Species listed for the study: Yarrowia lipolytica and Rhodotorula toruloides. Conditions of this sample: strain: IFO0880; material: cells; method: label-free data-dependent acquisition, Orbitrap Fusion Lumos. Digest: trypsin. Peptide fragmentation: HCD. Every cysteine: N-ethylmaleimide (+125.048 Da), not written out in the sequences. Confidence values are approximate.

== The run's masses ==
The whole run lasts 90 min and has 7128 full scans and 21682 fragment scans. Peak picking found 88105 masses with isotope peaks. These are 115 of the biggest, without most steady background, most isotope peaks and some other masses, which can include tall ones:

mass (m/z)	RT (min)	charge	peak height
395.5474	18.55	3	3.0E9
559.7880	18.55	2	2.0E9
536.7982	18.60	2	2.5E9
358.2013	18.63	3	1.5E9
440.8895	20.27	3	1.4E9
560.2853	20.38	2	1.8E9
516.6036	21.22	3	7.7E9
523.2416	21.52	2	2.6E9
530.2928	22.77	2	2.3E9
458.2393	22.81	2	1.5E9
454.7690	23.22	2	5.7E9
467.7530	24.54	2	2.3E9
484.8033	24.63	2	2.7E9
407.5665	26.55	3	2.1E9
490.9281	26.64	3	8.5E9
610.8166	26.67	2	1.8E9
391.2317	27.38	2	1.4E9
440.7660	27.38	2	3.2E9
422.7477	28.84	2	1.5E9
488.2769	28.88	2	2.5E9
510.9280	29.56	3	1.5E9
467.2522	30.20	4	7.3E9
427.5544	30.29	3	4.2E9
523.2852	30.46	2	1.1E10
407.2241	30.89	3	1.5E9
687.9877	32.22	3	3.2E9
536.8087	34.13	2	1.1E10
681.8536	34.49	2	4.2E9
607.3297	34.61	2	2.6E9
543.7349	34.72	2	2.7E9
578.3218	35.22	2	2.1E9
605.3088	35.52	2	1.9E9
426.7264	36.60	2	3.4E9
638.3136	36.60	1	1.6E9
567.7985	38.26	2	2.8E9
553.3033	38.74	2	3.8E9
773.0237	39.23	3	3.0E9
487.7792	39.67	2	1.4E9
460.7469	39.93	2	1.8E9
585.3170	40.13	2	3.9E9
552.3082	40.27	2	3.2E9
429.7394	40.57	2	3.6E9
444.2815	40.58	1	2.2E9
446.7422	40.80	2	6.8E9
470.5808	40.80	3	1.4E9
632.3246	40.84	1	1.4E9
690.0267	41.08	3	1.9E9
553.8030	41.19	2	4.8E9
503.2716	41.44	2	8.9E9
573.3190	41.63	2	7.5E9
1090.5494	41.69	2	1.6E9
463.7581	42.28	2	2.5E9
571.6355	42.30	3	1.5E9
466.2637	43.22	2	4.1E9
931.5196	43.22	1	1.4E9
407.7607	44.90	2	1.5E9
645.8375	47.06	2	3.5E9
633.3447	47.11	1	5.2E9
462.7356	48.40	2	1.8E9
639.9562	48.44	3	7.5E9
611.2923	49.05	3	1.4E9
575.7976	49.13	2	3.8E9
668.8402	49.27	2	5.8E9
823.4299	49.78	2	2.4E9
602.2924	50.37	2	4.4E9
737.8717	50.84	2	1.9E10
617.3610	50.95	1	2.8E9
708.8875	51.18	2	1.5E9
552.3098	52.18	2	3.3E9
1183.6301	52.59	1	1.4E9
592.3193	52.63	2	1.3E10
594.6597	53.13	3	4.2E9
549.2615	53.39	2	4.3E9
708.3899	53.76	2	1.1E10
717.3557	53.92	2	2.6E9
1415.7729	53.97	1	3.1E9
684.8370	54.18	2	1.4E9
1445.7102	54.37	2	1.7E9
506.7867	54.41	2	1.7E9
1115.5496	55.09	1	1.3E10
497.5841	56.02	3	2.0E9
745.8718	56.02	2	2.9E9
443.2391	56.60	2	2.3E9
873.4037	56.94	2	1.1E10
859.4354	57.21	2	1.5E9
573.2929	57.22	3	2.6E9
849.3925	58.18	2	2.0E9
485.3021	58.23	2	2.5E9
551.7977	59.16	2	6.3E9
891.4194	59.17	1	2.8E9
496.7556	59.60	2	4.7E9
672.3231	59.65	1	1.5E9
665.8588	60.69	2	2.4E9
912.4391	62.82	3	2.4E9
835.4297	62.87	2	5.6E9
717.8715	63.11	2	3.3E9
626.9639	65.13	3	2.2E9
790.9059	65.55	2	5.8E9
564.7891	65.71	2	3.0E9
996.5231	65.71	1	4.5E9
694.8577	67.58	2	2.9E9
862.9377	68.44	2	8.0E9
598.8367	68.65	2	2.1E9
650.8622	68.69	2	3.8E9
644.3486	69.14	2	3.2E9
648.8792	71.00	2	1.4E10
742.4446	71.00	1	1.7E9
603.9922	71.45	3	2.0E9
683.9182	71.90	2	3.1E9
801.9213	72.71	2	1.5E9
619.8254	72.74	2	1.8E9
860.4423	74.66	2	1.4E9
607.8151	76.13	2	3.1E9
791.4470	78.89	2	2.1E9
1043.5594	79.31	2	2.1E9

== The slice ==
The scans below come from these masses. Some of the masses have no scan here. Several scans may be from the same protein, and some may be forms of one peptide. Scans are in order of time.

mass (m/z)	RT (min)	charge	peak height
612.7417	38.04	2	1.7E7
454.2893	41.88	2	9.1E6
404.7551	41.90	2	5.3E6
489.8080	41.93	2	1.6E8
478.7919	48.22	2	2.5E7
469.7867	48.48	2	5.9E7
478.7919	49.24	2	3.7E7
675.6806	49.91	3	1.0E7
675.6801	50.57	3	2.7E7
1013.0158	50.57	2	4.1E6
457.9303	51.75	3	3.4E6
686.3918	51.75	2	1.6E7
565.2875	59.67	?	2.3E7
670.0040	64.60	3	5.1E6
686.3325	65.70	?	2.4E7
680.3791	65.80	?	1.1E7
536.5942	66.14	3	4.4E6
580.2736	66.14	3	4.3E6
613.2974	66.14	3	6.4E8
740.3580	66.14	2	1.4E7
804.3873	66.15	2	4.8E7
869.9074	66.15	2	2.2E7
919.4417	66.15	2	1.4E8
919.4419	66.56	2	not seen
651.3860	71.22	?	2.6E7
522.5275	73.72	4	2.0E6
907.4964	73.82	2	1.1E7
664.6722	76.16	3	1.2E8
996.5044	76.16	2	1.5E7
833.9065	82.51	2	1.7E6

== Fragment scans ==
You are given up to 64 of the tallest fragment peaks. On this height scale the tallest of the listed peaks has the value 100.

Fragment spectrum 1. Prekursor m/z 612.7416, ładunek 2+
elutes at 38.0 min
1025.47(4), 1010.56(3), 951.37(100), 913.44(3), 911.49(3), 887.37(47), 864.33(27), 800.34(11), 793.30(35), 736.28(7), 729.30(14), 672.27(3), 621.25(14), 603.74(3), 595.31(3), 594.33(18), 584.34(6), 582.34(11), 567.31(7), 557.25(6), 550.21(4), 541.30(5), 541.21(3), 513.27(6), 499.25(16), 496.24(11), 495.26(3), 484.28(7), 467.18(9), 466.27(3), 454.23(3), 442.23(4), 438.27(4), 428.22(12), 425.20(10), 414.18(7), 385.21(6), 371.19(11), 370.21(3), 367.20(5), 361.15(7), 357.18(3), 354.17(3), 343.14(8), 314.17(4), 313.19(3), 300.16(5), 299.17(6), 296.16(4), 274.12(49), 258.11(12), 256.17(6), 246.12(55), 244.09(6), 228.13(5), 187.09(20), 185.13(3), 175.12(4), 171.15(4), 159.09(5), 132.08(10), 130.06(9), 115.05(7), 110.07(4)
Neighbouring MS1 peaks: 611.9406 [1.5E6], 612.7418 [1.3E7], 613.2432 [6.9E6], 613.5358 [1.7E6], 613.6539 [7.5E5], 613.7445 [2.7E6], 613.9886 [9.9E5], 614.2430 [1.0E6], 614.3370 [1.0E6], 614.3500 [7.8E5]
Fragment ions: 159.09 (imm W); 175.12 (y1); 244.09 (internal-AGD); 246.12 (a2); 274.12 (b2); 343.14 (b3-H2O); 361.15 (b3); 414.18 (b4-H2O); 467.18 (y8-H2O++); 550.21 (y3); 557.25 (y4-CH4SO); 603.74 (p-H2O++); 621.25 (y4); 672.27 (y5-CH4SO); 729.30 (y6-CH4SO); 736.28 (y5); 793.30 (y6); 800.34 (y7-CH4SO); 864.33 (y7); 887.37 (y8-CH4SO); 951.37 (y8)
Hits:
#1 SWSAGDACM(ox)R 99%

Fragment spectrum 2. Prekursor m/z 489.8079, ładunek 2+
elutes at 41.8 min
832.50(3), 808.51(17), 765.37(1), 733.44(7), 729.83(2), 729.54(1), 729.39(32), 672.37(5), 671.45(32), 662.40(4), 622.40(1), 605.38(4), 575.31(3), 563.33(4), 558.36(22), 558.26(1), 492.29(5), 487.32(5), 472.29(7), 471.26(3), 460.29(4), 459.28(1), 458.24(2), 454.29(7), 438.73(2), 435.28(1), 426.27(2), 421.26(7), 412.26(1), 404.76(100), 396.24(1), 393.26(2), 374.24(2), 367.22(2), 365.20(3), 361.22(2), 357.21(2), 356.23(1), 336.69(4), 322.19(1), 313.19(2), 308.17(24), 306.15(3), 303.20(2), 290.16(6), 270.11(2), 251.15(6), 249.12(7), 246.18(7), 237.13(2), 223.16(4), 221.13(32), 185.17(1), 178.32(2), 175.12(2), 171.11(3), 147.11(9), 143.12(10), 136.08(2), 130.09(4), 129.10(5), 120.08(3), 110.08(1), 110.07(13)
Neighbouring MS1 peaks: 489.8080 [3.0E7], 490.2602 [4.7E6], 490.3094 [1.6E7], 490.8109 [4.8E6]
Fragment ions: 110.07 (imm H); 129.10 (y1-H2O); 130.09 (y1-NH3); 143.12 (a2); 147.11 (y1); 171.11 (b2); 223.16 (internal-HL-CO); 237.13 (internal-VH); 246.18 (y2); 251.15 (internal-HL); 290.16 (b3-H2O); 308.17 (b3); 313.19 (internal-ALQ); 322.19 (internal-HLA); 356.23 (y3-H2O); 357.21 (y3-NH3); 367.22 (b7++); 374.24 (y3); 393.26 (a4); 396.24 (y7-NH3++); 404.76 (y7++); 412.26 (internal-ALQV); 421.26 (b4); 426.27 (internal-LALQ); 454.29 (y8++); 487.32 (y4); 492.29 (b5); 558.36 (y5); 605.38 (b6); 671.45 (y6); 733.44 (b7); 808.51 (y7); 832.50 (b8)
Hits:
#1 AVHLALQVK 99%

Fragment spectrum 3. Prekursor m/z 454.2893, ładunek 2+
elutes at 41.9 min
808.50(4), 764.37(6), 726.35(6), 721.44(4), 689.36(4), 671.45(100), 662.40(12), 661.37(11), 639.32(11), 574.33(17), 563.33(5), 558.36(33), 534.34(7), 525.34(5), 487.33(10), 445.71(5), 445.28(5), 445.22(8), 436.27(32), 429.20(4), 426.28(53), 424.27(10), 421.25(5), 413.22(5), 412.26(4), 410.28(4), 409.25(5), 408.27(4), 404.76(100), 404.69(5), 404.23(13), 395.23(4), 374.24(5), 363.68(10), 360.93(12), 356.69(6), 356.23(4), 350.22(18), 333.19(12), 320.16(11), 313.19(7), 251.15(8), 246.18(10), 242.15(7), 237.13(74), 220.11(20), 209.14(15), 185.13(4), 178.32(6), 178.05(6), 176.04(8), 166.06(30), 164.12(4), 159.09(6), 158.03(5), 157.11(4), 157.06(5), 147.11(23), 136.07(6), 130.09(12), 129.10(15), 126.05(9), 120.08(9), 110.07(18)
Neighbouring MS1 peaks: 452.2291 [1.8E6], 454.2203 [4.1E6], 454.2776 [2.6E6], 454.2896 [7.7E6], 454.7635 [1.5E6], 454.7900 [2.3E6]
Compared with scan 2, this peptide measures about 71.04 Da lighter. Recurring here: scan 2's y1, y2, y3, y4, y5, y6, y7 and y7++. Moved by the same mass: that scan's b3 to 237.13 (b2 here), b4 to 350.22 (b3 here), b5 to 421.25 (b4 here), b6 to 534.34 (b5 here), b7 to 662.40 (b6 here).
Fragment ions: 110.07 (imm H); 129.10 (y1-H2O); 130.09 (y1-NH3); 147.11 (y1); 185.13 (internal-LA); 209.14 (a2); 237.13 (b2); 242.15 (internal-LQ); 246.18 (y2); 251.15 (internal-HL); 313.19 (internal-ALQ); 350.22 (b3); 356.23 (y3-H2O); 374.24 (y3); 404.76 (y7++); 412.26 (internal-ALQV); 421.25 (b4); 445.28 (p-H2O++); 487.33 (y4); 534.34 (b5); 558.36 (y5); 662.40 (b6); 671.45 (y6); 808.50 (y7)
Hits:
#1 VHLALQVK 99%

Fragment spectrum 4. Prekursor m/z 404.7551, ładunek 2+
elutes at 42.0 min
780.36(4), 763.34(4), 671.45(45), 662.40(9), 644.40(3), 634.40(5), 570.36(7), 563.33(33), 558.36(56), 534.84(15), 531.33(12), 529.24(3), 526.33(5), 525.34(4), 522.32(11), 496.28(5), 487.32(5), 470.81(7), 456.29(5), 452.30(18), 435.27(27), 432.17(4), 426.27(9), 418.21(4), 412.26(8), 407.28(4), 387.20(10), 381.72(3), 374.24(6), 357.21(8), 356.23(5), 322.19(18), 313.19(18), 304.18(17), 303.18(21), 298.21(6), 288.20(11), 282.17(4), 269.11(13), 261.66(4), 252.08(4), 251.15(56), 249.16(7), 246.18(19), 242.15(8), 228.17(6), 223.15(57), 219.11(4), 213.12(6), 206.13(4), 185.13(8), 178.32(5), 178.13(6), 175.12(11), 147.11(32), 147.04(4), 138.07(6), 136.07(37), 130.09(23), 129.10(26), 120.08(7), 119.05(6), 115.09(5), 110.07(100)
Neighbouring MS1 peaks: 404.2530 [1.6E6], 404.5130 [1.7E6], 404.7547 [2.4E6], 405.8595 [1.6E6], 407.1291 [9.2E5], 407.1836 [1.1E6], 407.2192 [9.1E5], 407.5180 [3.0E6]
Compared with scan 3, the neutral mass is about 99.07 Da lighter. The two peak together, so the shorter may have broken off the longer in the ion source. Shared peaks include scan 3's y1, y2, y3, y4, y5 and y6. Shifted by that mass: that scan's b3 to 251.15 (b2 here), b4 to 322.19 (b3 here), b5 to 435.27 (b4 here), b6 to 563.33 (b5 here).
Fragment ions: 110.07 (imm H); 129.10 (y1-H2O); 130.09 (y1-NH3); 147.11 (y1); 185.13 (internal-LA); 223.15 (a2); 228.17 (y2-H2O); 242.15 (internal-LQ); 246.18 (y2); 251.15 (b2); 282.17 (b5++); 298.21 (internal-LAL); 304.18 (b3-H2O); 313.19 (internal-ALQ); 322.19 (b3); 356.23 (y3-H2O); 357.21 (y3-NH3); 374.24 (y3); 407.28 (a4); 412.26 (internal-ALQV); 426.27 (internal-LALQ); 435.27 (b4); 487.32 (y4); 558.36 (y5); 563.33 (b5); 634.40 (a6); 662.40 (b6); 671.45 (y6)
Hits:
#1 HLALQVK 99%

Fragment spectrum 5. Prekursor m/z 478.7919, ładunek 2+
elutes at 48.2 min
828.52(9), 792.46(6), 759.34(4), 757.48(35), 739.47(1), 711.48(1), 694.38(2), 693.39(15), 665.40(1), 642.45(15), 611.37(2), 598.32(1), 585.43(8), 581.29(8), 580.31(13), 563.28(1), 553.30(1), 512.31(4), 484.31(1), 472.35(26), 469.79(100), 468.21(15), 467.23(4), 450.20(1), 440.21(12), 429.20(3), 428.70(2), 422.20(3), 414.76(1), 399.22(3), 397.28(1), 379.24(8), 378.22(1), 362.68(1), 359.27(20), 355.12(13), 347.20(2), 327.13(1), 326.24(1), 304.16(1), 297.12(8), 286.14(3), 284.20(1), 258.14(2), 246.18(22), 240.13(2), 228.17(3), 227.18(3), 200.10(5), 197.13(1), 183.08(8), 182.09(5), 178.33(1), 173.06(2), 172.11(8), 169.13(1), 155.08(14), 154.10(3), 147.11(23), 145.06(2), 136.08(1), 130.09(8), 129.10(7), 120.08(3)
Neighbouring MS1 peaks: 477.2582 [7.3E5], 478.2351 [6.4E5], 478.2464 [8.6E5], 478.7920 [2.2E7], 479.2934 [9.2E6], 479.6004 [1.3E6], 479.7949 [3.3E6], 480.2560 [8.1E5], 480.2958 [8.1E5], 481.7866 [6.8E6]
Fragment ions: 129.10 (y1-H2O); 130.09 (y1-NH3); 145.06 (internal-DG-CO); 147.11 (y1); 172.11 (a2); 173.06 (internal-DG); 182.09 (b2-H2O); 183.08 (b2-NH3); 200.10 (b2); 227.18 (internal-II); 228.17 (y2-H2O); 246.18 (y2); 284.20 (internal-GII); 286.14 (internal-DGI); 297.12 (b3-H2O); 326.24 (internal-IIV); 355.12 (b4-NH3); 359.27 (y3); 379.24 (y7++); 397.28 (internal-GIII); 399.22 (internal-DGII); 414.76 (y8++); 467.23 (b5-H2O); 468.21 (b5-NH3); 469.79 (p-H2O++); 472.35 (y4); 580.31 (b6-H2O); 581.29 (b6-NH3); 585.43 (y5); 598.32 (b6); 642.45 (y6); 693.39 (b7-H2O); 694.38 (b7-NH3); 739.47 (y7-H2O); 757.48 (y7); 792.46 (b8-H2O); 828.52 (y8)
Hits:
#1 QADGIIIVK 99%

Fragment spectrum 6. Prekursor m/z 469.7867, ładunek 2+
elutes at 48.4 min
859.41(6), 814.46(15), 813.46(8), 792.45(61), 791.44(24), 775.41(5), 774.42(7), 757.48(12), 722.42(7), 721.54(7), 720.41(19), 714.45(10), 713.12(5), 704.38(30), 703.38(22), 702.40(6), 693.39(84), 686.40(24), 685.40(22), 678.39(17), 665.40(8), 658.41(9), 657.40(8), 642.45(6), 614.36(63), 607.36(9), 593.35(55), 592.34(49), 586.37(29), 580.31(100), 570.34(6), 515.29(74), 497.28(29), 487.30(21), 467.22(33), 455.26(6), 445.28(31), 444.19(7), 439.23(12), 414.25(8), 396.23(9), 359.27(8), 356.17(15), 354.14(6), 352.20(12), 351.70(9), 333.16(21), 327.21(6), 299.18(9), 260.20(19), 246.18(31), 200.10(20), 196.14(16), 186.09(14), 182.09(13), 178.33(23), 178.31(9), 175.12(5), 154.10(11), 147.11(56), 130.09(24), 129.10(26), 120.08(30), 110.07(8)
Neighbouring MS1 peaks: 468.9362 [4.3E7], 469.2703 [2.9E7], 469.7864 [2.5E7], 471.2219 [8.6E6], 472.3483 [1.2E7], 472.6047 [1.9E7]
Compared with scan 5, the neutral mass is about 18.01 Da lighter. Recurring here: that scan's b2, y1, y2, y3 and y6. Shifted by that mass: scan 5's b6 to 580.31.
Fragment ions: 129.10 (y1-H2O); 130.09 (y1-NH3); 147.11 (y1); 182.09 (b2-H2O); 200.10 (b2); 246.18 (y2); 354.14 (b4); 359.27 (y3); 439.23 (a5); 467.22 (b5); 580.31 (b6); 642.45 (y6); 665.40 (a7); 693.39 (b7); 792.45 (b8)
Hits:
#1 QAD(-h2o)GIIIVK 80%
#2 something unlisted 20%

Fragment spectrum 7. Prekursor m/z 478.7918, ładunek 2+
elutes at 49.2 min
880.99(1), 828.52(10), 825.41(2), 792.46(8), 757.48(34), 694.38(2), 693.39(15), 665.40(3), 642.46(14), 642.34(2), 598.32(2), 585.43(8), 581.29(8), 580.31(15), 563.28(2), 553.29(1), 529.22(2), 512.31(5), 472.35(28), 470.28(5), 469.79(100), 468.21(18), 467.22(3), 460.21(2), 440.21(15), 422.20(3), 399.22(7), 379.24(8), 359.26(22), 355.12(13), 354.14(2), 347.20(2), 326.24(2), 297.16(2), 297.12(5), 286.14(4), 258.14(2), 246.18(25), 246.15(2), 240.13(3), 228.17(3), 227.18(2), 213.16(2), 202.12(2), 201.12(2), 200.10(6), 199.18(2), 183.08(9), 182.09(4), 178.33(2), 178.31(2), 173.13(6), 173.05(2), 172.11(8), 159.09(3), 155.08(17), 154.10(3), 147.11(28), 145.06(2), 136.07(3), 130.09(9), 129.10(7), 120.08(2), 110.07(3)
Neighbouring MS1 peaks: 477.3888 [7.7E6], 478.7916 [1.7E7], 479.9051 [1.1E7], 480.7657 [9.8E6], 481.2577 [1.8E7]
Same precursor as scan 5. Shared peaks include scan 5's y2, y3, y4, y5, y6, y7, y7++ and y8.
Fragment ions: 129.10 (y1-H2O); 130.09 (y1-NH3); 145.06 (internal-DG-CO); 147.11 (y1); 172.11 (a2); 173.05 (internal-DG); 182.09 (b2-H2O); 183.08 (b2-NH3); 199.18 (internal-II-CO); 200.10 (b2); 213.16 (internal-IV); 227.18 (internal-II); 228.17 (y2-H2O); 246.18 (y2); 286.14 (internal-DGI); 297.12 (b3-H2O); 326.24 (internal-IIV); 354.14 (b4-H2O); 355.12 (b4-NH3); 359.26 (y3); 379.24 (y7++); 399.22 (internal-DGII); 467.22 (b5-H2O); 468.21 (b5-NH3); 469.79 (p-H2O++); 470.28 (p-NH3++); 472.35 (y4); 580.31 (b6-H2O); 581.29 (b6-NH3); 585.43 (y5); 598.32 (b6); 642.46 (y6); 693.39 (b7-H2O); 694.38 (b7-NH3); 757.48 (y7); 792.46 (b8-H2O); 828.52 (y8)
Hits:
#1 QADGIIIVK 99%

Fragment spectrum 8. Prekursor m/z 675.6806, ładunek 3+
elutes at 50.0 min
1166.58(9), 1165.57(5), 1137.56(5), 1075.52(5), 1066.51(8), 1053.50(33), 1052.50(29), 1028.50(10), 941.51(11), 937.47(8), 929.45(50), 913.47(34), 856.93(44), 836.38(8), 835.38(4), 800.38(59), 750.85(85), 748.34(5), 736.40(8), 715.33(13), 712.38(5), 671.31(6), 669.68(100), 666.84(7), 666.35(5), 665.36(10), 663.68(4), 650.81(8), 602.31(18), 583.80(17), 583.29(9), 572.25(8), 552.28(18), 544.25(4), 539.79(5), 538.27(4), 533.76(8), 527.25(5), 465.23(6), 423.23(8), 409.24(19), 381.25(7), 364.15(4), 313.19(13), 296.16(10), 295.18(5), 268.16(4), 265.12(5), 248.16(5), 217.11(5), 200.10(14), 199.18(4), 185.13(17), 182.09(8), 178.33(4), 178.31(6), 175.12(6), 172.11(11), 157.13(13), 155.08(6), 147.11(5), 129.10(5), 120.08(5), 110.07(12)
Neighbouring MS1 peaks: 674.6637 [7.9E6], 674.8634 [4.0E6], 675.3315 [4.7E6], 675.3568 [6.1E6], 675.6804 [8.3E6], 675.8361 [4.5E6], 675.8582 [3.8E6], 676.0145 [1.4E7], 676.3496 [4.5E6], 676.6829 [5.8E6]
Fragment ions: 110.07 (imm H); 129.10 (y1-H2O); 147.11 (y1); 155.08 (internal-PG); 157.13 (internal-AI-CO); 172.11 (a2); 182.09 (b2-H2O); 185.13 (internal-AI); 200.10 (b2); 248.16 (y2); 295.18 (b3-H2O); 296.16 (b3-NH3); 313.19 (b3); 364.15 (internal-AEY); 409.24 (b4-NH3); 465.23 (y9++); 533.76 (y10++); 539.79 (b10-H2O++); 602.31 (y6); 650.81 (y12++); 669.68 (p-H2O+++); 715.33 (y13++); 750.85 (y14++); 800.38 (y15++); 856.93 (y16++); 913.47 (y17++); 929.45 (y9); 941.51 (b9-H2O); 1066.51 (y10)
Hits:
#1 QAILVAEYAHPTQ(deam)PGEATK 95%

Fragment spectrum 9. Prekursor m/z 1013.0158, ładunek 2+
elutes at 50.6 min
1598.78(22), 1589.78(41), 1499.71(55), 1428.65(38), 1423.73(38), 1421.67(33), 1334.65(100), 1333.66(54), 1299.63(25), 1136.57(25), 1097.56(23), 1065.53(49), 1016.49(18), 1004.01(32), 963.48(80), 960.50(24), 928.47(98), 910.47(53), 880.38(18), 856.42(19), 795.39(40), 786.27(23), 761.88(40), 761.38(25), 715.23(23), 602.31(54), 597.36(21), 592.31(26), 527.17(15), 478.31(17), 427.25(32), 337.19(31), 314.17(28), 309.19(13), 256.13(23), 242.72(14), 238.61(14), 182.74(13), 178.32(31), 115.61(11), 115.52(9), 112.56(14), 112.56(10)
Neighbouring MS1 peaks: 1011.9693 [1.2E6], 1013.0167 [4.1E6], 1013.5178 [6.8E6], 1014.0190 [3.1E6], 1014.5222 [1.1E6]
Fragment ions: 314.17 (b3); 427.25 (b4); 597.36 (b6); 602.31 (y6); 856.42 (y16++); 910.47 (y9-H2O); 928.47 (y9); 960.50 (b9); 1004.01 (p-H2O++); 1065.53 (y10); 1097.56 (b10); 1136.57 (y11); 1299.63 (y12); 1423.73 (b13); 1428.65 (y13); 1499.71 (y14); 1598.78 (y15)
Hits:
#1 Q(deam)AILVAEYAHPTQPGEATK 95%

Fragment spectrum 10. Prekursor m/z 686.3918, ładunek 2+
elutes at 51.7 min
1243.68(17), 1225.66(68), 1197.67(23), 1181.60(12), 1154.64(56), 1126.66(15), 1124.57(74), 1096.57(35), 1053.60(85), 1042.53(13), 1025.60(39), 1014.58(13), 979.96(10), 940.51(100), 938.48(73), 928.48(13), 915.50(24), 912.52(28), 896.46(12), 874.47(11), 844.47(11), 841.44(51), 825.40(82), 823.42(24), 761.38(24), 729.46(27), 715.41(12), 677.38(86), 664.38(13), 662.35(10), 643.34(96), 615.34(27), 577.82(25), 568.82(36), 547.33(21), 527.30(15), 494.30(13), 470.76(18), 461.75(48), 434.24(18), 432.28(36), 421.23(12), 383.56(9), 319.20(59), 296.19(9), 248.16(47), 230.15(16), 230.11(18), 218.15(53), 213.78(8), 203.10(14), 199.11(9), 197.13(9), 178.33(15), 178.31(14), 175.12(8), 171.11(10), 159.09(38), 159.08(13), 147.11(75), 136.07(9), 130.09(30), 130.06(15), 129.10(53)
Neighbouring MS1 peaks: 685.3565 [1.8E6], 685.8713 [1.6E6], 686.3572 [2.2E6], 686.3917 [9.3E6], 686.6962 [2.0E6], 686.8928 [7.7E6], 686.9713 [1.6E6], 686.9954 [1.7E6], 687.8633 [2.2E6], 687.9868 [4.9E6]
Fragment ions: 129.10 (y1-H2O); 130.09 (y1-NH3); 147.11 (y1); 171.11 (internal-GI); 199.11 (internal-PT); 218.15 (y2); 319.20 (y3); 421.23 (b8++); 432.28 (y4); 461.75 (b9-H2O++); 470.76 (b9++); 527.30 (b10++); 568.82 (b11-H2O++); 577.82 (b11++); 615.34 (a6); 643.34 (b6); 677.38 (p-H2O++); 729.46 (y7); 823.42 (b8-H2O); 841.44 (b8); 912.52 (a9); 940.51 (b9); 1025.60 (a10); 1053.60 (b10); 1154.64 (b11); 1197.67 (y12-H2O); 1225.66 (b12)
Hits:
#1 RGQMGIPTVLTAK 99%
Likely co-fragmented peptide: RYYQVDLWTK, charge 2, m/z 686.36; its peaks: 248.16 (y2); 434.24 (y3); 547.33 (y4); 662.35 (y5); 825.40 (b6); 938.48 (b7)

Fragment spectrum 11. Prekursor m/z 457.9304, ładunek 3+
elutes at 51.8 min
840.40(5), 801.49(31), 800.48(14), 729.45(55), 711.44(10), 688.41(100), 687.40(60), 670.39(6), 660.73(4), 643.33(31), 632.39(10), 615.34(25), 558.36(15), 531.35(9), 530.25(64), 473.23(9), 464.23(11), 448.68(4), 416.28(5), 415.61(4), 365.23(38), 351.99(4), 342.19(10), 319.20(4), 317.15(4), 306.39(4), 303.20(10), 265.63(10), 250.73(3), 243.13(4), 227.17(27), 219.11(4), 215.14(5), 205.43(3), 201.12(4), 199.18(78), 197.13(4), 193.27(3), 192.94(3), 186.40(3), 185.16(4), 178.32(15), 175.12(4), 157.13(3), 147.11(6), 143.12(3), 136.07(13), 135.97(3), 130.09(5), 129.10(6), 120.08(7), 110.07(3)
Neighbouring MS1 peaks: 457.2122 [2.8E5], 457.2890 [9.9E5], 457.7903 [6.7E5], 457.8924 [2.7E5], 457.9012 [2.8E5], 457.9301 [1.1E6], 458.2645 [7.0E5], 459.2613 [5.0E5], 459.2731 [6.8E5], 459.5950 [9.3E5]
The same neutral mass as scan 10, in a different charge state and at about the same time. Shared peaks include that scan's b6, y1, y3 and y7.
Fragment ions: 129.10 (y1-H2O); 130.09 (y1-NH3); 147.11 (y1); 201.12 (y2-NH3); 265.63 (b5++); 319.20 (y3); 342.19 (b3); 365.23 (y7++); 473.23 (b4); 530.25 (b5); 531.35 (y5); 615.34 (a6); 632.39 (y6); 643.33 (b6); 711.44 (y7-H2O); 729.45 (y7)
Hits:
#1 RGQMGIPTVLTAK 99%

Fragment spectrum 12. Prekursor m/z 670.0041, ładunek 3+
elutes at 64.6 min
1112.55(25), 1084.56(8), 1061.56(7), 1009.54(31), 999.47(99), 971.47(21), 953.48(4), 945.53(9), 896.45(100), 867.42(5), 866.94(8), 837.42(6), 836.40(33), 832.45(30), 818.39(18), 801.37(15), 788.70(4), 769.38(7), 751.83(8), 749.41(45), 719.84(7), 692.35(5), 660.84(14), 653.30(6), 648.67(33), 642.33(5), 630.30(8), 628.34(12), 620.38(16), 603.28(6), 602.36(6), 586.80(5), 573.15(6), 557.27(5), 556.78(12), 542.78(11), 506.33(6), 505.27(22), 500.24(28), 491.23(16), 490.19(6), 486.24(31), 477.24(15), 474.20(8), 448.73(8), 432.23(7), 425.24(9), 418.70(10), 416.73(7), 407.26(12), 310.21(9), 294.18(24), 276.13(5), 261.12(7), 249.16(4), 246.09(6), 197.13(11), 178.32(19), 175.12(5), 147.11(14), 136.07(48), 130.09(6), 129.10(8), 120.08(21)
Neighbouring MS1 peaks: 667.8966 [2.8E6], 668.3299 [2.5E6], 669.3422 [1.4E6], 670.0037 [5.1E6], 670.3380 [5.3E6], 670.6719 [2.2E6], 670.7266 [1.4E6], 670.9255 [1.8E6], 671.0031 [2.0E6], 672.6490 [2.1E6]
Fragment ions: 120.08 (imm F); 129.10 (y1-H2O); 130.09 (y1-NH3); 136.07 (imm Y); 147.11 (y1); 261.12 (internal-PY); 276.13 (b2); 294.18 (y2); 407.26 (y3); 416.73 (y7-CH4SO++); 418.70 (b7++); 432.23 (b3); 448.73 (y7++); 490.19 (internal-M(ox)ENV); 491.23 (b8-H2O++); 500.24 (b8++); 505.27 (y8++); 506.33 (y4); 556.78 (b9++); 586.80 (y9++); 620.38 (y5); 630.30 (b10++); 648.67 (p-CH4SO+++); 692.35 (b5); 749.41 (y6); 801.37 (b13++); 818.39 (b7-H2O); 832.45 (y7-CH4SO); 836.40 (b7); 866.94 (y14++); 896.45 (y7); 945.53 (y8-CH4SO); 971.47 (a8); 999.47 (b8); 1009.54 (y8); 1112.55 (b9)
Hits:
#1 FQRPYGSYIM(ox)ENVLFK 99%

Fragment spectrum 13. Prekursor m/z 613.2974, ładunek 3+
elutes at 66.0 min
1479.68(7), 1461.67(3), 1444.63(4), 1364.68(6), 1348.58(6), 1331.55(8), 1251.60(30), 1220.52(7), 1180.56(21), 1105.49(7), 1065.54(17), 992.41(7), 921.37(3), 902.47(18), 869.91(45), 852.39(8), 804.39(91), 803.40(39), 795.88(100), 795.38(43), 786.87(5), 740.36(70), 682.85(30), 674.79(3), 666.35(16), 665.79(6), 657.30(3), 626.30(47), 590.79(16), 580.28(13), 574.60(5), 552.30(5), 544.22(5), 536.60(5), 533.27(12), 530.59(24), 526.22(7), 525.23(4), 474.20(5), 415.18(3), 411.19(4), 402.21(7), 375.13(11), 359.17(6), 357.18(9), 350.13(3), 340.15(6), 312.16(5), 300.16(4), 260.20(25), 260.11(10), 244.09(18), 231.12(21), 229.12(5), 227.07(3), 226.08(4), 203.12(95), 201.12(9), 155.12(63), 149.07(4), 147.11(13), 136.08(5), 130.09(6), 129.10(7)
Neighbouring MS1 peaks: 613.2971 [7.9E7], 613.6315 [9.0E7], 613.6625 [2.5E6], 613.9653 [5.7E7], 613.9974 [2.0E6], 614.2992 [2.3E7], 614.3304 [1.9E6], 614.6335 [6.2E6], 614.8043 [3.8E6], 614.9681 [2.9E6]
Fragment ions: 129.10 (y1-H2O); 130.09 (y1-NH3); 136.08 (imm Y); 147.11 (y1); 201.12 (internal-DI-CO); 203.12 (a2); 229.12 (internal-DI); 231.12 (b2); 244.09 (internal-QD); 260.11 (internal-MQ); 260.20 (y2); 300.16 (internal-DIA); 350.13 (internal-ADY); 357.18 (internal-QDI); 359.17 (b3); 375.13 (internal-MQD); 402.21 (y6++); 415.18 (internal-DIAD); 474.20 (b4); 533.27 (y8++); 536.60 (y13+++); 544.22 (internal-HNYE); 552.30 (y4); 580.28 (y14+++); 590.79 (y9++); 626.30 (y10++); 666.35 (y5); 682.85 (y11++); 740.36 (y12++); 795.38 (y13-H2O++); 795.88 (y13-NH3++); 803.40 (y6); 804.39 (y13++); 869.91 (y14++); 902.47 (y7); 1065.54 (y8); 1180.56 (y9); 1251.60 (y10); 1364.68 (y11)
Hits:
#1 VMQDIADYVHNYEIK 99%

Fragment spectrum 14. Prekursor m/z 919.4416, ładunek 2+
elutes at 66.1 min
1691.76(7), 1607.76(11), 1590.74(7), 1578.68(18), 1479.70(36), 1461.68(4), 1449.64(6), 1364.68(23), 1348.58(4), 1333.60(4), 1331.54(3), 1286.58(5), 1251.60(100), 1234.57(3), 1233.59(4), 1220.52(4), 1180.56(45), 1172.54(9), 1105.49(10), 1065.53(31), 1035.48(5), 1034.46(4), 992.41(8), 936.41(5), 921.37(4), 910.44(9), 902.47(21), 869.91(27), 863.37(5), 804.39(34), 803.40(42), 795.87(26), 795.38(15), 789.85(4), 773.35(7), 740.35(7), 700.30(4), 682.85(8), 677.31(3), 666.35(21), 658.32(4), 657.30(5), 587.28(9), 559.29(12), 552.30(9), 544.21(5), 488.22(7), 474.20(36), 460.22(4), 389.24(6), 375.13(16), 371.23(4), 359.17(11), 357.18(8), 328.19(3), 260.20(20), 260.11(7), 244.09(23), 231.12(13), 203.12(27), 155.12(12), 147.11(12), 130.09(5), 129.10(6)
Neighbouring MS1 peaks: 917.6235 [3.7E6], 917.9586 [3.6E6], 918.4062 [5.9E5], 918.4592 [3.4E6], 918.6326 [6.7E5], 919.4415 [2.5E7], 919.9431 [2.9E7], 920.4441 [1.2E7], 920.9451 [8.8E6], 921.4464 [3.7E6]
The same neutral mass as scan 13, at another charge and at about the same time. Recurring here: that scan's y8, y9, y10, y11, y11++, y12++, y13++ and y14++.
Fragment ions: 129.10 (y1-H2O); 130.09 (y1-NH3); 147.11 (y1); 203.12 (a2); 231.12 (b2); 244.09 (internal-QD); 260.11 (internal-MQ); 260.20 (y2); 357.18 (internal-QDI); 359.17 (b3); 371.23 (y3-H2O); 375.13 (internal-MQD); 389.24 (y3); 474.20 (b4); 488.22 (internal-MQDI); 544.21 (internal-HNYE); 552.30 (y4); 559.29 (a5); 587.28 (b5); 658.32 (b6); 666.35 (y5); 682.85 (y11++); 740.35 (y12++); 773.35 (b7); 789.85 (b13++); 795.38 (y13-H2O++); 795.87 (y13-NH3++); 803.40 (y6); 804.39 (y13++); 869.91 (y14++); 902.47 (y7); 910.44 (p-H2O++); 936.41 (b8); 1035.48 (b9); 1065.53 (y8); 1172.54 (b10); 1180.56 (y9); 1233.59 (y10-H2O); 1234.57 (y10-NH3); 1251.60 (y10); 1286.58 (b11); 1364.68 (y11); 1449.64 (b12); 1479.70 (y12); 1578.68 (b13); 1590.74 (y13-NH3); 1607.76 (y13); 1691.76 (b14)
Hits:
#1 VMQDIADYVHNYEIK 99%

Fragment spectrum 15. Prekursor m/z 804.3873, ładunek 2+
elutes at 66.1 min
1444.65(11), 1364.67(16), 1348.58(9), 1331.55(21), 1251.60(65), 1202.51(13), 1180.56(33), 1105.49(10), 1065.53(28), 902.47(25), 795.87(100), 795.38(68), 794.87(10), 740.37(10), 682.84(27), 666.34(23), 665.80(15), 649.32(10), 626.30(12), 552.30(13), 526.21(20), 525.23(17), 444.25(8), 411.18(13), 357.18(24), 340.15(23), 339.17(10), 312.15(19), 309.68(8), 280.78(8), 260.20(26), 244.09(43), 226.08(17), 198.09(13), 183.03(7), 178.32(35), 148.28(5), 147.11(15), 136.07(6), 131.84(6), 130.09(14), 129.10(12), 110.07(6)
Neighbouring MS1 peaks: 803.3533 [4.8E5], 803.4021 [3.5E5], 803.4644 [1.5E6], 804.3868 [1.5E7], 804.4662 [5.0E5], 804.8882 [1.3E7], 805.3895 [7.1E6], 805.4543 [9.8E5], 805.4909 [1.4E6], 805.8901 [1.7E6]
Compared with scan 14, the neutral mass is about 230.11 Da lighter. The two peak together, so the shorter may have broken off the longer in the ion source. Shared peaks include that scan's y2, y4, y5, y7, y8, y9, y10 and y11++. Moved by the same mass: scan 14's b4 to 244.09 (b2 here), b5 to 357.18 (b3 here), b13 to 1348.58 (b11 here).
Fragment ions: 110.07 (imm H); 129.10 (y1-H2O); 130.09 (y1-NH3); 136.07 (imm Y); 147.11 (y1); 226.08 (b2-H2O); 244.09 (b2); 260.20 (y2); 339.17 (b3-H2O); 340.15 (b3-NH3); 357.18 (b3); 411.18 (b4-NH3); 525.23 (b5-H2O); 526.21 (b5-NH3); 552.30 (y4); 626.30 (y10++); 649.32 (y5-NH3); 666.34 (y5); 682.84 (y11++); 795.38 (p-H2O++); 795.87 (p-NH3++); 902.47 (y7); 1065.53 (y8); 1180.56 (y9); 1202.51 (b10-NH3); 1251.60 (y10); 1331.55 (b11-NH3); 1348.58 (b11); 1444.65 (b12-NH3)
Hits:
#1 QDIADYVHNYEIK 99%

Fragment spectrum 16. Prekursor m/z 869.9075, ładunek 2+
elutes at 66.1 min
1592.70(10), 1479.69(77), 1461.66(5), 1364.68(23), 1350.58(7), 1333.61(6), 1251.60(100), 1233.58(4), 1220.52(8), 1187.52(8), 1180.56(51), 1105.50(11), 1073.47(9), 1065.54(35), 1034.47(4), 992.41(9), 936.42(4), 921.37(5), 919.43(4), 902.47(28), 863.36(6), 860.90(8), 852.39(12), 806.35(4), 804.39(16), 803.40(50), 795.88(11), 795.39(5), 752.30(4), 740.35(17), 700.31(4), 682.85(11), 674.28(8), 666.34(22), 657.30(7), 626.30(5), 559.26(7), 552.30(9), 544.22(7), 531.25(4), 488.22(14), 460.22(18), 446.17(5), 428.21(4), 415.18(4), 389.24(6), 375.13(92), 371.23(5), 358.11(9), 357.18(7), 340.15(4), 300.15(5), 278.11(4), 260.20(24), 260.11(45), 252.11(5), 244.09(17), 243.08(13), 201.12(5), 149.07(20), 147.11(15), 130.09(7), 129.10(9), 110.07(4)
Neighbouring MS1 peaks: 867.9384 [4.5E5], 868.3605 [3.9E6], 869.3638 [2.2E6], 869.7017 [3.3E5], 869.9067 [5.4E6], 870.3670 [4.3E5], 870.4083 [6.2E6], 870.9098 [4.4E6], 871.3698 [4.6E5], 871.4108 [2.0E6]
Relative to scan 14, this peptide measures about 99.07 Da lighter. The two peak together, so the shorter may have broken off the longer in the ion source. Shared peaks include scan 14's y7, y8, y9, y10, y11, y11++, y12++ and y13++. Shifted by that mass: scan 14's b3 to 260.11 (b2 here), b4 to 375.13 (b3 here), b5 to 488.22 (b4 here), b6 to 559.26 (b5 here), b7 to 674.28 (b6 here).
Fragment ions: 110.07 (imm H); 129.10 (y1-H2O); 130.09 (y1-NH3); 147.11 (y1); 243.08 (b2-NH3); 244.09 (internal-QD); 252.11 (internal-HN); 260.11 (b2); 260.20 (y2); 278.11 (internal-NY); 300.15 (internal-DIA); 357.18 (internal-QDI); 358.11 (b3-NH3); 371.23 (y3-H2O); 375.13 (b3); 389.24 (y3); 428.21 (internal-QDIA); 460.22 (a4); 488.22 (b4); 544.22 (internal-HNYE); 552.30 (y4); 559.26 (b5); 626.30 (y10++); 666.34 (y5); 674.28 (b6); 682.85 (y11++); 740.35 (y12++); 795.39 (y13-H2O++); 795.88 (y13-NH3++); 803.40 (y6); 804.39 (y13++); 860.90 (p-H2O++); 902.47 (y7); 936.42 (b8); 1065.54 (y8); 1073.47 (b9); 1180.56 (y9); 1187.52 (b10); 1251.60 (y10); 1350.58 (b11); 1364.68 (y11); 1592.70 (b13)
Hits:
#1 MQDIADYVHNYEIK 99%

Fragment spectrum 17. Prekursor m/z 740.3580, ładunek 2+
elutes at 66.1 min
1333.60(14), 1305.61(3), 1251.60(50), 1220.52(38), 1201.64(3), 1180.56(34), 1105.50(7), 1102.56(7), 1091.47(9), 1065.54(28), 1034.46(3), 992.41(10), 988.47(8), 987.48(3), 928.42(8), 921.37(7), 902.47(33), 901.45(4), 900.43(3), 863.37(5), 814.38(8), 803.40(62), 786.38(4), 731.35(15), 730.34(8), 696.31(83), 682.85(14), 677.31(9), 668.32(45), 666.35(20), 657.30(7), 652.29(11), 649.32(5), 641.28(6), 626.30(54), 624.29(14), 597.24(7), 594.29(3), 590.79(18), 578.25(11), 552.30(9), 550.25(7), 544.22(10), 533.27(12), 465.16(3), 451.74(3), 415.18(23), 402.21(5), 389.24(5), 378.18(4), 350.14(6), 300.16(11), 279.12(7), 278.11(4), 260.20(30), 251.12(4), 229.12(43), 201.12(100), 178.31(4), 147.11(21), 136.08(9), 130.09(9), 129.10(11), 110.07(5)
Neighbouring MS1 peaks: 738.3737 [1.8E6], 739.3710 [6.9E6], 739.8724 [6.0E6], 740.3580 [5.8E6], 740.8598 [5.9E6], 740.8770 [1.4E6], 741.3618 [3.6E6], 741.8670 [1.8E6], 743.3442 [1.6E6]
Against scan 15, the neutral mass is about 128.06 Da lighter. The two peak together, so the shorter may have broken off the longer in the ion source. Recurring here: that scan's y4, y5, y7, y8, y9, y10, y10++ and y11++. Moved by the same mass: scan 15's b3 to 229.12 (b2 here), b11 to 1220.52 (b10 here).
Fragment ions: 110.07 (imm H); 129.10 (y1-H2O); 130.09 (y1-NH3); 136.08 (imm Y); 147.11 (y1); 201.12 (a2); 229.12 (b2); 260.20 (y2); 278.11 (internal-NY); 300.16 (b3); 350.14 (internal-ADY); 389.24 (y3); 402.21 (y6++); 415.18 (b4); 451.74 (y7++); 533.27 (y8++); 544.22 (internal-HNYE); 550.25 (a5); 552.30 (y4); 578.25 (b5); 590.79 (y9++); 626.30 (y10++); 649.32 (y5-NH3); 666.35 (y5); 677.31 (b6); 682.85 (y11++); 731.35 (p-H2O++); 786.38 (y6-NH3); 803.40 (y6); 814.38 (b7); 900.43 (a8); 902.47 (y7); 928.42 (b8); 1065.54 (y8); 1091.47 (b9); 1180.56 (y9); 1220.52 (b10); 1251.60 (y10); 1305.61 (a11); 1333.60 (b11)
Hits:
#1 DIADYVHNYEIK 99%

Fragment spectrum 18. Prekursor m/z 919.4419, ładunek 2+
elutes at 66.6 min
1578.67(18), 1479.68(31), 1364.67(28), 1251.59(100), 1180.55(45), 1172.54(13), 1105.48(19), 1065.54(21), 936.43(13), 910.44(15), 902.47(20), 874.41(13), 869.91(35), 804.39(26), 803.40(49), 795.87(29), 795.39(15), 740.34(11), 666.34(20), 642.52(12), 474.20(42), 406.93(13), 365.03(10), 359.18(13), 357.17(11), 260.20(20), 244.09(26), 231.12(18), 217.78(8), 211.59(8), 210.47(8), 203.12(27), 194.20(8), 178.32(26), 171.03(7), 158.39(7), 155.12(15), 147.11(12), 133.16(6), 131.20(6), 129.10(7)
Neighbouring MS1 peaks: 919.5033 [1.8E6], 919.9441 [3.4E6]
Same precursor as scan 14. Recurring here: that scan's y7, y8, y9, y10, y11, y12++, y13++ and y14++.
Fragment ions: 129.10 (y1-H2O); 147.11 (y1); 203.12 (a2); 231.12 (b2); 244.09 (internal-QD); 260.20 (y2); 357.17 (internal-QDI); 359.18 (b3); 474.20 (b4); 666.34 (y5); 740.34 (y12++); 795.39 (y13-H2O++); 795.87 (y13-NH3++); 803.40 (y6); 804.39 (y13++); 869.91 (y14++); 902.47 (y7); 910.44 (p-H2O++); 936.43 (b8); 1065.54 (y8); 1172.54 (b10); 1180.55 (y9); 1251.59 (y10); 1364.67 (y11); 1578.67 (b13)
Hits:
#1 VMQDIADYVHNYEIK 99%

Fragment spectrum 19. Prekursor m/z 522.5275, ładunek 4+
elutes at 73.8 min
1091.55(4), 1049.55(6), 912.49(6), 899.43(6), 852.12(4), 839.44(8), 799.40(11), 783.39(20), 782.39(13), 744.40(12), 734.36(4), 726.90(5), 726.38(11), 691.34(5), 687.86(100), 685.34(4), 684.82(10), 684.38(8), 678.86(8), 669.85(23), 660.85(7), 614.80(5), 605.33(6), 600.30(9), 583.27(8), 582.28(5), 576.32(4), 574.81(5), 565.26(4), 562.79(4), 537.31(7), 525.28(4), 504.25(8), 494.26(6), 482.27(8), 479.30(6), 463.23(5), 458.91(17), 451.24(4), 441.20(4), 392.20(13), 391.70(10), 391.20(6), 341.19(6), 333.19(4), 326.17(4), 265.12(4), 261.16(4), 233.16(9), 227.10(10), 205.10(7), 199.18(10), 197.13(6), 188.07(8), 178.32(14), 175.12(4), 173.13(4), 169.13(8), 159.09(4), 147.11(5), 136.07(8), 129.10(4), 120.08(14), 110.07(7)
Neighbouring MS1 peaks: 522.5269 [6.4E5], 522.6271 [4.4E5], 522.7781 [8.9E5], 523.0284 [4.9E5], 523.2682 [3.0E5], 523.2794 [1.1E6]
Fragment ions: 110.07 (imm H); 120.08 (imm F); 129.10 (y1-H2O); 147.11 (y1); 169.13 (internal-PV-CO); 197.13 (internal-PV); 227.10 (internal-PE); 326.17 (internal-PEV); 341.19 (y3); 391.20 (y7-H2O++); 391.70 (y7-NH3++); 458.91 (y12+++); 463.23 (internal-PEVH); 494.26 (y18++++); 525.28 (y9++); 537.31 (y5); 574.81 (y10++); 582.28 (b6-H2O); 583.27 (b6-NH3); 600.30 (b6); 678.86 (y12-H2O++); 684.38 (y6); 687.86 (y12++); 691.34 (internal-PEVHID); 744.40 (y13++); 782.39 (y7-NH3); 799.40 (y7); 912.49 (y8); 1049.55 (y9)
Hits:
#1 LNDGTVLPEVHIDFPVGHK 99%

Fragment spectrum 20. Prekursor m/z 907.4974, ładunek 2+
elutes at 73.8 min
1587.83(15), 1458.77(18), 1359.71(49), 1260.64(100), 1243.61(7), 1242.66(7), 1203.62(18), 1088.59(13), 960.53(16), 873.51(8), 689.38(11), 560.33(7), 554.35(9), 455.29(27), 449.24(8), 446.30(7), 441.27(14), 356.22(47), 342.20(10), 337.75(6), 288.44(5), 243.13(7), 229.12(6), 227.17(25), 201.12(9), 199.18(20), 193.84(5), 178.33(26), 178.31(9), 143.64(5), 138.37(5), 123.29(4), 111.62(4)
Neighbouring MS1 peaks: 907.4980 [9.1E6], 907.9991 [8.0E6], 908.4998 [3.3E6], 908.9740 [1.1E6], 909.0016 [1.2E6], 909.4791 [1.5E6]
Fragment ions: 199.18 (a2); 201.12 (internal-LS); 227.17 (b2); 229.12 (internal-EV); 243.13 (internal-LE); 342.20 (internal-LEV); 356.22 (b3); 441.27 (internal-LEVV); 446.30 (y4); 455.29 (b4); 554.35 (b5); 560.33 (y5); 689.38 (y6); 873.51 (y8); 960.53 (y9); 1088.59 (y10); 1203.62 (y11); 1243.61 (y12-NH3); 1260.64 (y12); 1359.71 (y13); 1458.77 (y14); 1587.83 (y15)
Hits:
#1 ILEVVGDQSALENLSVK 99%

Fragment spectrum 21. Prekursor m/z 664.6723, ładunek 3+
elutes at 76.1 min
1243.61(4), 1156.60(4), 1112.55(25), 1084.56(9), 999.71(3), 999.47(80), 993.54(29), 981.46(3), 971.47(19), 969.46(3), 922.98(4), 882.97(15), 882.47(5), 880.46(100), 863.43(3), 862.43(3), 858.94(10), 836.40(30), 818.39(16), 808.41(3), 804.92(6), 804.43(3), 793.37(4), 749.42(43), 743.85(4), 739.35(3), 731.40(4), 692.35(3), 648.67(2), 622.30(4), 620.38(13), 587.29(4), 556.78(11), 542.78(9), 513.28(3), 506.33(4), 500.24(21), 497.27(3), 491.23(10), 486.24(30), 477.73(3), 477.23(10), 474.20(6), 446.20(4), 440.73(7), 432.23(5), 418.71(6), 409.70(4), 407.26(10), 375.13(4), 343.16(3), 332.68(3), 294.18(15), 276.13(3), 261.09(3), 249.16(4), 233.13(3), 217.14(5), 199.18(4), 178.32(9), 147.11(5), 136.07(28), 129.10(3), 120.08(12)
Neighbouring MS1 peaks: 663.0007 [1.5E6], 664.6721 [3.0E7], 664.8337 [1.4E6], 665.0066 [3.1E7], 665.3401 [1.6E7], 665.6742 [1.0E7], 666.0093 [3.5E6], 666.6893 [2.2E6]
Compared with scan 12, this peptide measures about 16.00 Da lighter. The peaks in common include that scan's b9, b9++, y1, y2, y3, y4, y5 and y6. Shifted by that mass, divided by the ion's charge: scan 12's b10++ to 622.30, b13++ to 793.37, y7 to 880.46, y7++ to 440.73, y8 to 993.54.
Fragment ions: 120.08 (imm F); 129.10 (y1-H2O); 136.07 (imm Y); 147.11 (y1); 261.09 (internal-ME); 276.13 (b2); 294.18 (y2); 343.16 (internal-ENV); 375.13 (internal-MEN); 407.26 (y3); 409.70 (b7-H2O++); 418.71 (b7++); 432.23 (b3); 440.73 (y7++); 474.20 (internal-MENV); 491.23 (b8-H2O++); 497.27 (y8++); 500.24 (b8++); 506.33 (y4); 556.78 (b9++); 620.38 (y5); 622.30 (b10++); 692.35 (b5); 731.40 (y6-H2O); 743.85 (b12++); 749.42 (y6); 793.37 (b13++); 808.41 (a7); 818.39 (b7-H2O); 836.40 (b7); 858.94 (y14++); 863.43 (y7-NH3); 880.46 (y7); 922.98 (y15++); 971.47 (a8); 981.46 (b8-H2O); 993.54 (y8); 999.47 (b8); 1084.56 (a9); 1112.55 (b9); 1156.60 (y9)
Hits:
#1 FQRPYGSYIMENVLFK 99%

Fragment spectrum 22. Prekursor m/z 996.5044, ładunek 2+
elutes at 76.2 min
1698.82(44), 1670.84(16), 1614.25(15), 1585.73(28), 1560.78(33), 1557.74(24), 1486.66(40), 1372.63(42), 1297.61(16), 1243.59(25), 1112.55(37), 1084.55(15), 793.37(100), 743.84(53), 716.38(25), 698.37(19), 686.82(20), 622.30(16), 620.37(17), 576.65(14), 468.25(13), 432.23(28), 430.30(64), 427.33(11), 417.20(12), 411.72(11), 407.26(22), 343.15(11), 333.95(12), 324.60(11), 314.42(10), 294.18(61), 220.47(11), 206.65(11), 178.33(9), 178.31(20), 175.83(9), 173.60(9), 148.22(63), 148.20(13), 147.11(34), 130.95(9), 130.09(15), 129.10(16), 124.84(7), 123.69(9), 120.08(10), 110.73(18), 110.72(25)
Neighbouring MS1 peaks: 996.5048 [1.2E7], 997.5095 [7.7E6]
The same neutral mass as scan 21, in a different charge state and at about the same time. Shared peaks include scan 21's b9, b10++, b12++, b13++, y1, y2, y3 and y5.
Fragment ions: 120.08 (imm F); 129.10 (y1-H2O); 130.09 (y1-NH3); 147.11 (y1); 294.18 (y2); 407.26 (y3); 432.23 (b3); 620.37 (y5); 622.30 (b10++); 686.82 (b11++); 743.84 (b12++); 793.37 (b13++); 1084.55 (a9); 1112.55 (b9); 1243.59 (b10); 1372.63 (b11); 1486.66 (b12); 1557.74 (a13); 1560.78 (y13); 1585.73 (b13); 1698.82 (b14)
Hits:
#1 FQRPYGSYIMENVLFK 99%

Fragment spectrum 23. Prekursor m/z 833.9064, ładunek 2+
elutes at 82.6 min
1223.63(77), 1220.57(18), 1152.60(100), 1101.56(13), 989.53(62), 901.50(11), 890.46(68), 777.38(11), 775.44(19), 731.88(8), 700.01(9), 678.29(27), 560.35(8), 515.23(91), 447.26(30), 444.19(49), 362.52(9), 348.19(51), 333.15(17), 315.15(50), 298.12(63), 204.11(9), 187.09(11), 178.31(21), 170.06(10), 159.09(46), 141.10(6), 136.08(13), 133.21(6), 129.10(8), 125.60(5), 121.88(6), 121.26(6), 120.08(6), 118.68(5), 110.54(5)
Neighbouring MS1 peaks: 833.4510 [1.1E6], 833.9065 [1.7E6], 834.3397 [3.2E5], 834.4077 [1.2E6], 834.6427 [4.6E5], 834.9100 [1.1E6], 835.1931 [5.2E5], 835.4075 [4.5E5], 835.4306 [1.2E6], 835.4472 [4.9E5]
Fragment ions: 129.10 (y1-H2O); 136.08 (imm Y); 159.09 (imm W); 298.12 (b2-H2O); 315.15 (internal-WQ); 348.19 (y4); 444.19 (b3); 447.26 (y5); 515.23 (b4); 560.35 (y6); 678.29 (b5); 775.44 (y8); 890.46 (y9); 989.53 (y10); 1152.60 (y11); 1220.57 (b10); 1223.63 (y12)
Hits:
#1 (ac)-SWQAYVDTNLVGSGK 99%

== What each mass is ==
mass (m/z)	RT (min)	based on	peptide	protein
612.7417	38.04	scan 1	SWSAGDACM(ox)R	BY PROTMAP: gi|814543927|emb|CEQ38821.1| SPOSA6832_00270, partial [Sporidiobolus salmonicolor] (A0A0K3CEJ4)
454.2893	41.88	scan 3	VHLALQVK	BY PROTMAP: gi|814543927|emb|CEQ38821.1| SPOSA6832_00270, partial [Sporidiobolus salmonicolor] (A0A0K3CEJ4)
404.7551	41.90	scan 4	HLALQVK	BY PROTMAP: gi|814543927|emb|CEQ38821.1| SPOSA6832_00270, partial [Sporidiobolus salmonicolor] (A0A0K3CEJ4)
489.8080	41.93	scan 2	AVHLALQVK	BY PROTMAP: gi|814543927|emb|CEQ38821.1| SPOSA6832_00270, partial [Sporidiobolus salmonicolor] (A0A0K3CEJ4)
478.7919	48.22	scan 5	QADGIIIVK	Profilin (A0A061AKI4)
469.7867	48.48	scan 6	QAD(-h2o)GIIIVK (uncertain)	Profilin (A0A061AKI4), if the peptide is right
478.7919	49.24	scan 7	QADGIIIVK	Profilin (A0A061AKI4)
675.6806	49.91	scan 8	QAILVAEYAHPTQ(deam)PGEATK	Profilin (A0A061AKI4)
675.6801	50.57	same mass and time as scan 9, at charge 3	Q(deam)AILVAEYAHPTQPGEATK	Profilin (A0A061AKI4)
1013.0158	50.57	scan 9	Q(deam)AILVAEYAHPTQPGEATK	Profilin (A0A061AKI4)
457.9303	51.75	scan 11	RGQMGIPTVLTAK	BY PROTMAP: gi|814543927|emb|CEQ38821.1| SPOSA6832_00270, partial [Sporidiobolus salmonicolor] (A0A0K3CEJ4)
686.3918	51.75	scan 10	RGQMGIPTVLTAK	BY PROTMAP: gi|814543927|emb|CEQ38821.1| SPOSA6832_00270, partial [Sporidiobolus salmonicolor] (A0A0K3CEJ4)
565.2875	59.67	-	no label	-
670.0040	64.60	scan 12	FQRPYGSYIM(ox)ENVLFK	BY PROTMAP: gi|814543927|emb|CEQ38821.1| SPOSA6832_00270, partial [Sporidiobolus salmonicolor] (A0A0K3CEJ4)
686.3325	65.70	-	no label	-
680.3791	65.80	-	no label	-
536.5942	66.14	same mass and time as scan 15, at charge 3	QDIADYVHNYEIK	BY PROTMAP: gi|814543927|emb|CEQ38821.1| SPOSA6832_00270, partial [Sporidiobolus salmonicolor] (A0A0K3CEJ4)
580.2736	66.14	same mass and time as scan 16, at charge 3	MQDIADYVHNYEIK	BY PROTMAP: gi|814543927|emb|CEQ38821.1| SPOSA6832_00270, partial [Sporidiobolus salmonicolor] (A0A0K3CEJ4)
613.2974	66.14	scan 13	VMQDIADYVHNYEIK	BY PROTMAP: gi|814543927|emb|CEQ38821.1| SPOSA6832_00270, partial [Sporidiobolus salmonicolor] (A0A0K3CEJ4)
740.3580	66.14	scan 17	DIADYVHNYEIK	BY PROTMAP: gi|814543927|emb|CEQ38821.1| SPOSA6832_00270, partial [Sporidiobolus salmonicolor] (A0A0K3CEJ4)
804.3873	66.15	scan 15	QDIADYVHNYEIK	BY PROTMAP: gi|814543927|emb|CEQ38821.1| SPOSA6832_00270, partial [Sporidiobolus salmonicolor] (A0A0K3CEJ4)
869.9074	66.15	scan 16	MQDIADYVHNYEIK	BY PROTMAP: gi|814543927|emb|CEQ38821.1| SPOSA6832_00270, partial [Sporidiobolus salmonicolor] (A0A0K3CEJ4)
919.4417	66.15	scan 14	VMQDIADYVHNYEIK	BY PROTMAP: gi|814543927|emb|CEQ38821.1| SPOSA6832_00270, partial [Sporidiobolus salmonicolor] (A0A0K3CEJ4)
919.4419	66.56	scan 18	VMQDIADYVHNYEIK	BY PROTMAP: gi|814543927|emb|CEQ38821.1| SPOSA6832_00270, partial [Sporidiobolus salmonicolor] (A0A0K3CEJ4)
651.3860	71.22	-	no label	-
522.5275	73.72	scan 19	LNDGTVLPEVHIDFPVGHK	BY PROTMAP: gi|814543927|emb|CEQ38821.1| SPOSA6832_00270, partial [Sporidiobolus salmonicolor] (A0A0K3CEJ4)
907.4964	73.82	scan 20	ILEVVGDQSALENLSVK	BY PROTMAP: gi|814543927|emb|CEQ38821.1| SPOSA6832_00270, partial [Sporidiobolus salmonicolor] (A0A0K3CEJ4)
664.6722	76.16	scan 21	FQRPYGSYIMENVLFK	BY PROTMAP: gi|814543927|emb|CEQ38821.1| SPOSA6832_00270, partial [Sporidiobolus salmonicolor] (A0A0K3CEJ4)
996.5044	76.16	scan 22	FQRPYGSYIMENVLFK	BY PROTMAP: gi|814543927|emb|CEQ38821.1| SPOSA6832_00270, partial [Sporidiobolus salmonicolor] (A0A0K3CEJ4)
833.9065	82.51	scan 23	(ac)-SWQAYVDTNLVGSGK	Profilin (A0A061AKI4)

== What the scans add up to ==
- Scans 1, 2, 3, 4, 10, 11, 12, 13, 14, 15, 16, 17, 18, 19, 20, 21 and 22: 12 peptides of BY PROTMAP: gi|814543927|emb|CEQ38821.1| SPOSA6832_00270, partial [Sporidiobolus salmonicolor] (FGENESH: predicted gene_2.646, A0A0K3CEJ4). These scans cover residues 22-36, 215-246, 262-277, 404-422 and 452-468 of its 477 residues.
- Scans 5, 7, 8, 9 and 23: 3 peptides of Profilin (FGENESH: predicted gene_10.13, A0A061AKI4). These scans cover residues 2-16, 83-91 and 94-112 of its 126 residues. Scan 6 may belong here too.